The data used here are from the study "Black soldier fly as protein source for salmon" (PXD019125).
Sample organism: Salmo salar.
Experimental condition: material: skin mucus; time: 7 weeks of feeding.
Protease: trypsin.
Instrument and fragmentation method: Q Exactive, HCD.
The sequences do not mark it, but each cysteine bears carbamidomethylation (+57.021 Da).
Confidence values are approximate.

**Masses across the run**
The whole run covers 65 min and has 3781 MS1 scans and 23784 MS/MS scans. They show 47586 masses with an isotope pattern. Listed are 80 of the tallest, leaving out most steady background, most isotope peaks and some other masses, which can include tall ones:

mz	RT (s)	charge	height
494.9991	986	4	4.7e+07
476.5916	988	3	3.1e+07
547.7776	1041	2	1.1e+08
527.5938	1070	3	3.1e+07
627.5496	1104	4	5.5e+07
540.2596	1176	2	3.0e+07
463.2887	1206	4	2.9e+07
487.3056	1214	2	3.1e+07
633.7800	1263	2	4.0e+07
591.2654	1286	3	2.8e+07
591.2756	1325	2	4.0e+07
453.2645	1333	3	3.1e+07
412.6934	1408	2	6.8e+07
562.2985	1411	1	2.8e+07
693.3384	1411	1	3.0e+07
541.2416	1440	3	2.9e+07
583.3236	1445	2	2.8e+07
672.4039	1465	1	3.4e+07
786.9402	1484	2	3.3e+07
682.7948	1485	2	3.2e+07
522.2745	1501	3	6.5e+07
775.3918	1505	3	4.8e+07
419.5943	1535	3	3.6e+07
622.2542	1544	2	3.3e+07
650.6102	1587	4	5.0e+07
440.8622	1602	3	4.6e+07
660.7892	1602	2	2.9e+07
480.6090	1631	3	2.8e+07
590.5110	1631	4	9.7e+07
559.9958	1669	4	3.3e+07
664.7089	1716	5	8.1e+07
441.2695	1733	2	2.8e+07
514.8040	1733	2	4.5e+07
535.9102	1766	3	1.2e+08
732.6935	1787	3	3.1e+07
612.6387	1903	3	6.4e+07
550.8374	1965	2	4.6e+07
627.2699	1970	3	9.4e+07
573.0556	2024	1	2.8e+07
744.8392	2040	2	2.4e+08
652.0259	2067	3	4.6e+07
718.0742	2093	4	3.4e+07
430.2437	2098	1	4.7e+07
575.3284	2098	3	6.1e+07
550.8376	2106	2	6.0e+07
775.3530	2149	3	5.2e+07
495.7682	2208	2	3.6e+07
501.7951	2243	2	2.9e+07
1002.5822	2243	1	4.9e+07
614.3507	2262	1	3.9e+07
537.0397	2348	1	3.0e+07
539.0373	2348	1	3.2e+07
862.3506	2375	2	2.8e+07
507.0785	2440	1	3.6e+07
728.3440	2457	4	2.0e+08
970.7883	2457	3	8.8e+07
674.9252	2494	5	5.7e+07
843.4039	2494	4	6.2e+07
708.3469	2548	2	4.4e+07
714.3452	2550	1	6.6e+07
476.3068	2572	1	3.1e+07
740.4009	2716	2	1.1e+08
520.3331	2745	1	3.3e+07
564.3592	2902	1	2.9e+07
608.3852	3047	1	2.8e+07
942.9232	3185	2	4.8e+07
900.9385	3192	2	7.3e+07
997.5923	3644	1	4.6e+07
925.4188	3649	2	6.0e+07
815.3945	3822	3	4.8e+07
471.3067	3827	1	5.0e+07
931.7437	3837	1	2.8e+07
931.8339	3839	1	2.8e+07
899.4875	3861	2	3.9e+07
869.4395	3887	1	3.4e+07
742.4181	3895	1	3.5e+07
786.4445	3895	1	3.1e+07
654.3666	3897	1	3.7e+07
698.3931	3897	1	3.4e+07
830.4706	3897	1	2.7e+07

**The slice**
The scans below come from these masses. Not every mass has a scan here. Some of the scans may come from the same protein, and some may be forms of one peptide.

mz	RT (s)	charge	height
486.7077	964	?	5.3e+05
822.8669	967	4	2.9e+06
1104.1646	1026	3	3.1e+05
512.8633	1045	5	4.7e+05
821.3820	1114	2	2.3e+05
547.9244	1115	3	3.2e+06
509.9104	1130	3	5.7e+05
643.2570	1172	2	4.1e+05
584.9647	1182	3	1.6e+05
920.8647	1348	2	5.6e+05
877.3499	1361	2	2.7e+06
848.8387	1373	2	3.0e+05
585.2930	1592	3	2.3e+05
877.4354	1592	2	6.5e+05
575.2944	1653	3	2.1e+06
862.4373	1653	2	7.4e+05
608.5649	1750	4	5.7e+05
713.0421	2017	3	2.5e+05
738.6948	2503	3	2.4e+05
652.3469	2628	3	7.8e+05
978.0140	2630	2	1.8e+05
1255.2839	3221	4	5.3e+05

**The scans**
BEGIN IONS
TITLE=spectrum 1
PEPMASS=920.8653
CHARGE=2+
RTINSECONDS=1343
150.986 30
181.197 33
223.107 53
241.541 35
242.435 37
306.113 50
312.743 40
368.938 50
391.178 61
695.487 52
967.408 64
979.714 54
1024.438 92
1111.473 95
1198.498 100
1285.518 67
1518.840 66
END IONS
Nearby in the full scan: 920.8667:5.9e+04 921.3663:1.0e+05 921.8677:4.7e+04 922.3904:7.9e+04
Likeliest peptide: SSMSYSSSGGGGGGGTMSMR (fairly confident)
Fragment assignments: 1198.498 is y_14, 1111.473 is y_13, 1024.438 is y_12, 1285.518 is y_15, 967.408 is y_11, 306.113 is b_3

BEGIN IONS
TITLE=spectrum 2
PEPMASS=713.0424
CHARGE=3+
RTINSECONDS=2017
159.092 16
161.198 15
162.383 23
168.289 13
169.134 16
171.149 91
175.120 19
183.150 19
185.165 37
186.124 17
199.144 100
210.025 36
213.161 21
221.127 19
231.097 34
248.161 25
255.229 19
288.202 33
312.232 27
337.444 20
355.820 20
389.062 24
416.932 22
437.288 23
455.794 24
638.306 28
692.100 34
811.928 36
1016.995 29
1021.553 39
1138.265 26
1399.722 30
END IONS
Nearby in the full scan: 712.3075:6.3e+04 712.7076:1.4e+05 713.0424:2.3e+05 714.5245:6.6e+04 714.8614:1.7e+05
Likeliest peptide: VVIVTEEMVDGKVVSSSETK at M+1 (fairly confident)
Fragment assignments: 199.144 is b_2, 171.149 is a_2, 1021.553 is y_10, 638.306 is y_6, 312.232 is b_3, 248.161 is y_2

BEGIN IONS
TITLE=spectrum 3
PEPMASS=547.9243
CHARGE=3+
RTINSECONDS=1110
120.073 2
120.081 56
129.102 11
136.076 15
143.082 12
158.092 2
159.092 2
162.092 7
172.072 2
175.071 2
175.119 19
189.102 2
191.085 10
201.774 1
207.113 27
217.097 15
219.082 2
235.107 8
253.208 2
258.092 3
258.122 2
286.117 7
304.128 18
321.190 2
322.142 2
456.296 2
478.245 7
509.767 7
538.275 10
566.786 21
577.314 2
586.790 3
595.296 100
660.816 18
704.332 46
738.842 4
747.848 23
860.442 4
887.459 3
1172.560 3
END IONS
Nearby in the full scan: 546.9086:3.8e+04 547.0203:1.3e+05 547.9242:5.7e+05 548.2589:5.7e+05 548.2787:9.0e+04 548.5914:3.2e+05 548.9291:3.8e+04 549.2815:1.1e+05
Likeliest peptide: FSSMGGGGGGGGRVTAMR (confident)
Fragment assignments: 595.296 is y_14++, 120.081 is Imm-F, 704.332 is y_16++, 207.113 is a_2, 747.848 is y_17++, 566.786 is y_13++, 175.119 is y_1, 304.128 is b_3-H2O, 660.816 is y_15++, 217.097 is b_2-H2O, 538.275 is y_12++, 191.085 is internal-SM-CO, 235.107 is b_2, 509.767 is y_11++, 478.245 is y_4, 738.842 is y_17-H2O++, 887.459 is y_9-NH3, 1172.560 is y_14-NH3, 577.314 is y_5, 189.102 is y_3++, 322.142 is b_3, 172.072 is internal-GGG, 175.071 is internal-SS, 219.082 is internal-SM, 158.092 is y_1-NH3

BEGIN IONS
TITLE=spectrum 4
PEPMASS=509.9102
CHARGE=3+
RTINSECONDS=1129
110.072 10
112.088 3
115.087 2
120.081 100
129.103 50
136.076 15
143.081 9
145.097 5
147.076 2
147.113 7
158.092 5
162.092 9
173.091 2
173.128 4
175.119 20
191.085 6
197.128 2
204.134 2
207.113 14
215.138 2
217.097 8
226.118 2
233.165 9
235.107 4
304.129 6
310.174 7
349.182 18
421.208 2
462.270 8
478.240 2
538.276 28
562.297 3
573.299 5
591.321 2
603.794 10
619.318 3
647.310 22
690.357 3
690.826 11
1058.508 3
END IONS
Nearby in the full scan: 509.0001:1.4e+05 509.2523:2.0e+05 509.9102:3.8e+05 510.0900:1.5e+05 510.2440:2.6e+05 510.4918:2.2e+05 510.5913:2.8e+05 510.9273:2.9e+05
Likeliest peptide: FSSMGGGGGGRVTAMR (fairly confident)
Fragment assignments: 120.081 is Imm-F, 538.276 is y_12++, 647.310 is y_14++, 175.119 is y_1, 207.113 is a_2, 690.826 is y_15++, 603.794 is y_13++, 217.097 is b_2-H2O, 304.129 is b_3-H2O, 158.092 is y_1-NH3, 145.097 is internal-TA-CO, 235.107 is b_2, 1058.508 is y_12-NH3, 112.088 is Imm-R-NH3, 173.091 is internal-TA, 478.240 is y_4

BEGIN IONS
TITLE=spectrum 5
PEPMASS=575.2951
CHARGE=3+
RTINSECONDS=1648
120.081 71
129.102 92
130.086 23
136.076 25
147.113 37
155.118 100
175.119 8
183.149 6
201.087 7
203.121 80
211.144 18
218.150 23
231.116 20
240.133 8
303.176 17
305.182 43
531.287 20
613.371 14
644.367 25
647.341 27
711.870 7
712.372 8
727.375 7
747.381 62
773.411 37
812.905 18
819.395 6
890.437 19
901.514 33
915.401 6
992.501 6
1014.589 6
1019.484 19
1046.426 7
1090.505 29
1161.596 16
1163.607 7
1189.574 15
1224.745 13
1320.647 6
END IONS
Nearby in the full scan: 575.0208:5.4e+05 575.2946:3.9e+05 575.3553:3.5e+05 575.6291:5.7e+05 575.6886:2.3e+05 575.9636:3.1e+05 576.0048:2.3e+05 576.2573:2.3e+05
Likeliest peptide: VMAEIREQYEAVSAK (confident)
Fragment assignments: 129.102 is y_1-H2O, 203.121 is a_2, 747.381 is y_13++, 305.182 is y_3, 147.113 is y_1, 647.341 is y_11++, 136.076 is Imm-Y, 218.150 is y_2, 130.086 is y_1-NH3, 231.116 is b_2, 812.905 is y_14++, 712.372 is y_12++ isotope, 711.870 is y_12++

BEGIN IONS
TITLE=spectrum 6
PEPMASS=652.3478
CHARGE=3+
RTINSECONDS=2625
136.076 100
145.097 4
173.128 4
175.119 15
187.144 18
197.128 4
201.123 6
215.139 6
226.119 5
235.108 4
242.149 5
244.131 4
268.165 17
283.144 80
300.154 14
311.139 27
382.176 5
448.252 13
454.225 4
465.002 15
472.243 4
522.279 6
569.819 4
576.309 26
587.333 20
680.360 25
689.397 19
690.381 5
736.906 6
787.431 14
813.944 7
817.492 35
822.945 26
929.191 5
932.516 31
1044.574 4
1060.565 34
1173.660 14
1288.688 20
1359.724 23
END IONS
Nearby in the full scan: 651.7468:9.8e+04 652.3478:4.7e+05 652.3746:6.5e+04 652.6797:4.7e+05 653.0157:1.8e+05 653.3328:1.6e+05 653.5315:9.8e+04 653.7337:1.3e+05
Likeliest peptide: FYATIADLQDKIQTATR (confident)
Fragment assignments: 136.076 is Imm-Y, 283.144 is a_2, 817.492 is y_7, 1060.565 is y_9, 932.516 is y_8, 311.139 is b_2, 576.309 is y_5, 822.945 is y_15++, 680.360 is y_12++, 1359.724 is y_12, 1288.688 is y_11, 587.333 is y_10++, 689.397 is y_6, 187.144 is internal-TI-CO, 175.119 is y_1, 1173.660 is y_10, 787.431 is y_14++, 300.154 is internal-IAD, 448.252 is y_4, 813.944 is y_15-H2O++, 215.139 is internal-TI, 522.279 is y_9-NH3++, 736.906 is y_13++, 242.149 is internal-LQ, 382.176 is b_3, 197.128 is internal-TI-H2O, 244.131 is internal-DK, 235.108 is internal-YA

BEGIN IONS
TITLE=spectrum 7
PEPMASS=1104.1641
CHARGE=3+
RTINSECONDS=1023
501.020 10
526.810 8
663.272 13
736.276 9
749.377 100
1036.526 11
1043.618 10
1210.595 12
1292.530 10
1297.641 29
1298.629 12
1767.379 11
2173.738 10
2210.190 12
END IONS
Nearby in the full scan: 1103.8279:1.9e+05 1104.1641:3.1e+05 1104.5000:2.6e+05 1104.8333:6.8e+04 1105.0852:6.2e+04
Likeliest peptide: SSSSHVSSSSSGQSSSVSSSSVSSSSTVPSSTTTR at M+1 (tentative)
Fragment assignments: 749.377 is y_7, 1297.641 is y_13, 1210.595 is y_12, 1036.526 is y_10, 1292.530 is b_14

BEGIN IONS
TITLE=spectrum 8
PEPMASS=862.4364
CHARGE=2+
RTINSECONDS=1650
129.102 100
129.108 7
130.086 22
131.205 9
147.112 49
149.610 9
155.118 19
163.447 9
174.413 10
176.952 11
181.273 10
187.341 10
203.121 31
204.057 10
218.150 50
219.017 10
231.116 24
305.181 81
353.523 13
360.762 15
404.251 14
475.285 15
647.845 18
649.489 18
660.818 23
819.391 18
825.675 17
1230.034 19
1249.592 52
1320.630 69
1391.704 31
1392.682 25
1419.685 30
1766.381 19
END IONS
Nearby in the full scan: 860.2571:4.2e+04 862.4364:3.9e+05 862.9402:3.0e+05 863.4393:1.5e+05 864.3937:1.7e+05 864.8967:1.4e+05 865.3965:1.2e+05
The same neutral mass as scan 5, in a different charge state and at about the same time. Recurring here: scan 5's b_2, y_1, y_2 and y_3.
Likeliest peptide: VMAEIREQYEAVSAK (fairly confident)
Fragment assignments: 129.102 is y_1-H2O, 305.181 is y_3, 1320.630 is b_11, 1249.592 is b_10, 218.150 is y_2, 147.112 is y_1, 1391.704 is a_12, 203.121 is a_2, 1419.685 is b_12, 231.116 is b_2, 660.818 is b_11++, 130.086 is y_1-NH3, 475.285 is y_5, 404.251 is y_4

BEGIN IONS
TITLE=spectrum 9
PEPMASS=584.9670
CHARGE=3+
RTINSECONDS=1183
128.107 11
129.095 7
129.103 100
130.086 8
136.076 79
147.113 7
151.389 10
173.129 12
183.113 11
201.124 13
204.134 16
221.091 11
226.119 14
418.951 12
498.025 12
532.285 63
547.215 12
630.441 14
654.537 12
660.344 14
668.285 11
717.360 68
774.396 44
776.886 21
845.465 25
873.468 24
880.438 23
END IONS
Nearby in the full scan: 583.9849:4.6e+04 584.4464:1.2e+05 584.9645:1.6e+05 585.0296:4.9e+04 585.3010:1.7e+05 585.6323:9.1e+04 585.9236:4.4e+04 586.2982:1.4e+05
Likeliest peptide: VTAMRAGSVYGGAGGSGVR (fairly confident)
Fragment assignments: 136.076 is Imm-Y, 717.360 is y_9, 532.285 is y_6, 774.396 is b_8, 845.465 is a_9, 873.468 is b_9, 880.438 is y_10, 776.886 is y_17++, 660.344 is y_8, 201.124 is b_2, 173.129 is a_2, 183.113 is b_2-H2O, 221.091 is internal-YG

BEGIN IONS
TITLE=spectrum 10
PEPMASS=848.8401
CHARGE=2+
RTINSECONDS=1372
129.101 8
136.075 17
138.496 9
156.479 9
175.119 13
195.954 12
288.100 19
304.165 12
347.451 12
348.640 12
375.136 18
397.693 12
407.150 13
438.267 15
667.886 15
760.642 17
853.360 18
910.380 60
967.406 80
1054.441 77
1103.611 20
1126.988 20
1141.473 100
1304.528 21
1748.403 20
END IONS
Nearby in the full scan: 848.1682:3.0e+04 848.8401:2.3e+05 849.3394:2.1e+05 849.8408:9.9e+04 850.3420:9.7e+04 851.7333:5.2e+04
Likeliest peptide: SSMSYSSGGGGGGTMSMR (fairly confident)
Fragment assignments: 1141.473 is y_13, 967.406 is y_11, 1054.441 is y_12, 910.380 is y_10, 1304.528 is y_14, 288.100 is b_3-H2O, 853.360 is y_9, 375.136 is b_4-H2O, 136.075 is Imm-Y, 175.119 is y_1

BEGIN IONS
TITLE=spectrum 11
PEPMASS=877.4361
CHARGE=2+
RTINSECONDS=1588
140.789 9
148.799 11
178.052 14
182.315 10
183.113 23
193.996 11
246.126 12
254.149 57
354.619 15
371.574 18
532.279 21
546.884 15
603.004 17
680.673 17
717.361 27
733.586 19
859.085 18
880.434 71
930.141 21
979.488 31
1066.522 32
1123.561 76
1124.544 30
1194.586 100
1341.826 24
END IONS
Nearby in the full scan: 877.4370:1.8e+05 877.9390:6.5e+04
Likeliest peptide: VTAMRAGSVYGGAGGSGVR at M+1 (fairly confident)
Fragment assignments: 1194.586 is y_14, 1123.561 is y_13, 880.434 is y_10, 254.149 is b_3-H2O, 1066.522 is y_12, 979.488 is y_11, 717.361 is y_9, 183.113 is b_2-H2O, 532.279 is y_6

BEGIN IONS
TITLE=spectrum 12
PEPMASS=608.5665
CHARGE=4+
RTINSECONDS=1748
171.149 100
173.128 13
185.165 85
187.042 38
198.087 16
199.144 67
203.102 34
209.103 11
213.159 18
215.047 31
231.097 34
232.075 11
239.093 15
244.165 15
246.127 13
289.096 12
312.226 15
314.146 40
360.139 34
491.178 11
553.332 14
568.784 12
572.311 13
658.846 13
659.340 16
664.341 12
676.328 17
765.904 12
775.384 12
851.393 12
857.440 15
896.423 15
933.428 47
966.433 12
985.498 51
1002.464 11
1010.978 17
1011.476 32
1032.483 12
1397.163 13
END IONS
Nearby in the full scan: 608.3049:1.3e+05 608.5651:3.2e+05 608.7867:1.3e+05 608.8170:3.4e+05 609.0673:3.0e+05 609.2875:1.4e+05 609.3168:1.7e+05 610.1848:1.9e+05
Likeliest peptide: VVIVTEEMVDGKVVSSSETKHAS (fairly confident)
Fragment assignments: 171.149 is a_2, 199.144 is b_2, 933.428 is y_9, 314.146 is y_3, 360.139 is internal-TEE, 1011.476 is y_19++ isotope, 1010.978 is y_19++, 312.226 is b_3, 658.846 is y_13++, 1032.483 is y_10, 491.178 is internal-TEEM, 1002.464 is y_19-NH3++

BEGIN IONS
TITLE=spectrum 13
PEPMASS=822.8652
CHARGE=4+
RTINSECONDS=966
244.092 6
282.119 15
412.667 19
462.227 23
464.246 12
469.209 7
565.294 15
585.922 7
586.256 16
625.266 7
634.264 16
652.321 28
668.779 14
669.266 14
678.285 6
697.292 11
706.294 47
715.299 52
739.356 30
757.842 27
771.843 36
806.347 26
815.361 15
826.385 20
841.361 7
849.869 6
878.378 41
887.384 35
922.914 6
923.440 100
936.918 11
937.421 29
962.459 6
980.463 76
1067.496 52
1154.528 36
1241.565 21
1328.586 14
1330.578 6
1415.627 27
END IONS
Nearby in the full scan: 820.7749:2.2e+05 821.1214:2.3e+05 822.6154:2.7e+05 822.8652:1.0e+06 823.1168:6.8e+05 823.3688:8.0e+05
Likeliest peptide: SGHGSSSSHISSSSSGLSSGVSSSSSGPSSSTSTTR at M+1 (confident)
Fragment assignments: 923.440 is y_9, 980.463 is y_10, 715.299 is b_16++, 1067.496 is y_11, 706.294 is b_16-H2O++, 878.378 is b_20-H2O++, 1154.528 is y_12, 771.843 is b_17++, 887.384 is b_20++, 739.356 is y_7, 937.421 is b_21++ isotope, 652.321 is y_6, 757.842 is y_16++, 1415.627 is y_15, 806.347 is b_18-H2O++, 462.227 is y_9++, 1241.565 is y_13, 826.385 is y_8, 412.667 is b_9++, 634.264 is b_14-H2O++, 565.294 is y_5, 815.361 is b_18++, 282.119 is b_3, 1328.586 is y_14, 464.246 is y_4, 936.918 is b_21++, 469.209 is b_10++, 849.869 is b_19-H2O++, 962.459 is y_10-H2O

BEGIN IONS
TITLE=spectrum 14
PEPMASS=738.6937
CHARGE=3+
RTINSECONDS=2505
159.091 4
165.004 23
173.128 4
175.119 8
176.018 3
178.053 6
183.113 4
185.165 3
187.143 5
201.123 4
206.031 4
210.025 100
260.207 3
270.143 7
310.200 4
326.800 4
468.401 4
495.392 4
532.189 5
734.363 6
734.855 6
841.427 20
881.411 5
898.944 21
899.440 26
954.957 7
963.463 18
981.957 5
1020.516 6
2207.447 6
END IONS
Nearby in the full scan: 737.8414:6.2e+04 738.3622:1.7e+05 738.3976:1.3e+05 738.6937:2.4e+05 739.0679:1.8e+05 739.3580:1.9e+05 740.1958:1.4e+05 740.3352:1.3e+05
Likeliest peptide: SSLEDTLAETEGRYSTQLGR at M+1 (fairly confident)
Fragment assignments: 899.440 is y_16++ isotope, 898.944 is y_16++, 841.427 is y_15++, 963.463 is y_17++, 175.119 is y_1, 954.957 is y_17-NH3++, 270.143 is b_3-H2O, 1020.516 is y_9-NH3, 734.363 is y_13++

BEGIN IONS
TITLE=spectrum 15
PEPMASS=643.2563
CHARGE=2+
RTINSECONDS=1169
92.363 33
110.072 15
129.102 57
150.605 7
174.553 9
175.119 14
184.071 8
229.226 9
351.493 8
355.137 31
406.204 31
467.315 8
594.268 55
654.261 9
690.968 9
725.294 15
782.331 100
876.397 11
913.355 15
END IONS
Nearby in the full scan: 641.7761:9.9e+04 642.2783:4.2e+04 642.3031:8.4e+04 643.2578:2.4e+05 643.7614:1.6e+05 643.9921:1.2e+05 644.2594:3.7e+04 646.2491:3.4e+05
Likeliest peptide: SGGGGGMGMGMGSSR (fairly confident)
Fragment assignments: 782.331 is y_8, 594.268 is y_6, 406.204 is y_4, 355.137 is b_6-H2O, 913.355 is y_9, 175.119 is y_1, 184.071 is b_3-H2O

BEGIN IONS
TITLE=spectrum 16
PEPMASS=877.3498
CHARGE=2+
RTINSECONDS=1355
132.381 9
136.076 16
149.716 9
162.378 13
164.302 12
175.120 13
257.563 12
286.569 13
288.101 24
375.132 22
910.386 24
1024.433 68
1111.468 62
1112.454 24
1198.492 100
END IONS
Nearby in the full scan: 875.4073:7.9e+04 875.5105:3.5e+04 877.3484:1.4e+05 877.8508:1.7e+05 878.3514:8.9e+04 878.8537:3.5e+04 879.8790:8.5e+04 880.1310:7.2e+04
Likeliest peptide: SSMSYSSGGGGGGGTMSMR (fairly confident)
Fragment assignments: 1198.492 is y_14, 1024.433 is y_12, 1111.468 is y_13, 910.386 is y_10, 288.101 is b_3-H2O, 375.132 is b_4-H2O, 136.076 is Imm-Y, 175.120 is y_1

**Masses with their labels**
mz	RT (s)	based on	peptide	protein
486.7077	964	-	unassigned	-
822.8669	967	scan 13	SGHGSSSSHISSSSSGLSSGVSSSSSGPSSSTSTTR at M+1	a variant or close relative of Keratin, type I cytoskeletal 13 (A0A1S3L7Q7)
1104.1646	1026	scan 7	SSSSHVSSSSSGQSSSVSSSSVSSSSTVPSSTTTR at M+1 (uncertain)	a variant or close relative of Keratin, type I cytoskeletal 13 (A0A1S3L7Q7), if the peptide is right
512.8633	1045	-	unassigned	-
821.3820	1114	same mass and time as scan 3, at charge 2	FSSMGGGGGGGGRVTAMR	Keratin, type I cytoskeletal 13 (A0A1S3L7Q7) (or a close relative)
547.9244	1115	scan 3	FSSMGGGGGGGGRVTAMR	Keratin, type I cytoskeletal 13 (A0A1S3L7Q7) (or a close relative)
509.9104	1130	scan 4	FSSMGGGGGGRVTAMR	a variant or close relative of Keratin, type I cytoskeletal 13 (A0A1S3L7Q7)
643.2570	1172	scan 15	SGGGGGMGMGMGSSR	a variant or close relative of Keratin, type I cytoskeletal 13 (A0A1S3L7Q7)
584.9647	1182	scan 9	VTAMRAGSVYGGAGGSGVR	Keratin, type I cytoskeletal 13 (A0A1S3L7Q7) (or a close relative)
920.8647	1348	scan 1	SSMSYSSSGGGGGGGTMSMR	a variant or close relative of Keratin, type I cytoskeletal 13 (A0A1S3L7Q7)
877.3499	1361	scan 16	SSMSYSSGGGGGGGTMSMR	Keratin, type I cytoskeletal 13 (A0A1S3L7Q7) (or a close relative)
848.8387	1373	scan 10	SSMSYSSGGGGGGTMSMR	a variant or close relative of Keratin, type I cytoskeletal 13 (A0A1S3L7Q7)
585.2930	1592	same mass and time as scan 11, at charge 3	VTAMRAGSVYGGAGGSGVR at M+1	Keratin, type I cytoskeletal 13 (A0A1S3L7Q7) (or a close relative)
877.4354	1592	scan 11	VTAMRAGSVYGGAGGSGVR at M+1	Keratin, type I cytoskeletal 13 (A0A1S3L7Q7) (or a close relative)
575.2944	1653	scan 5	VMAEIREQYEAVSAK	a variant or close relative of Keratin, type I cytoskeletal 13 (A0A1S3L7Q7)
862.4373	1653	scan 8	VMAEIREQYEAVSAK	a variant or close relative of Keratin, type I cytoskeletal 13 (A0A1S3L7Q7)
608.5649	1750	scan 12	VVIVTEEMVDGKVVSSSETKHAS	a variant or close relative of Keratin, type I cytoskeletal 13 (A0A1S3L7Q7)
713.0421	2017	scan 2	VVIVTEEMVDGKVVSSSETK at M+1	a variant or close relative of Keratin, type I cytoskeletal 13 (A0A1S3L7Q7)
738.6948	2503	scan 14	SSLEDTLAETEGRYSTQLGR at M+1	a variant or close relative of Keratin, type I cytoskeletal 13 (A0A1S3L7Q7)
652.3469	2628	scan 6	FYATIADLQDKIQTATR	a variant or close relative of Keratin, type I cytoskeletal 13 (A0A1S3L7Q7)
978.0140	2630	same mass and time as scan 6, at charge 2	FYATIADLQDKIQTATR	a variant or close relative of Keratin, type I cytoskeletal 13 (A0A1S3L7Q7)
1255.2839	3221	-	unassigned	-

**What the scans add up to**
- Scans 1, 2, 3, 4, 5, 6, 8, 9, 10, 11, 12, 13, 14, 15 and 16: 13 peptides of Keratin, type I cytoskeletal 13 (LOC106564961, A0A1S3L7Q7) or of its close relatives. Scan 7 may belong here too.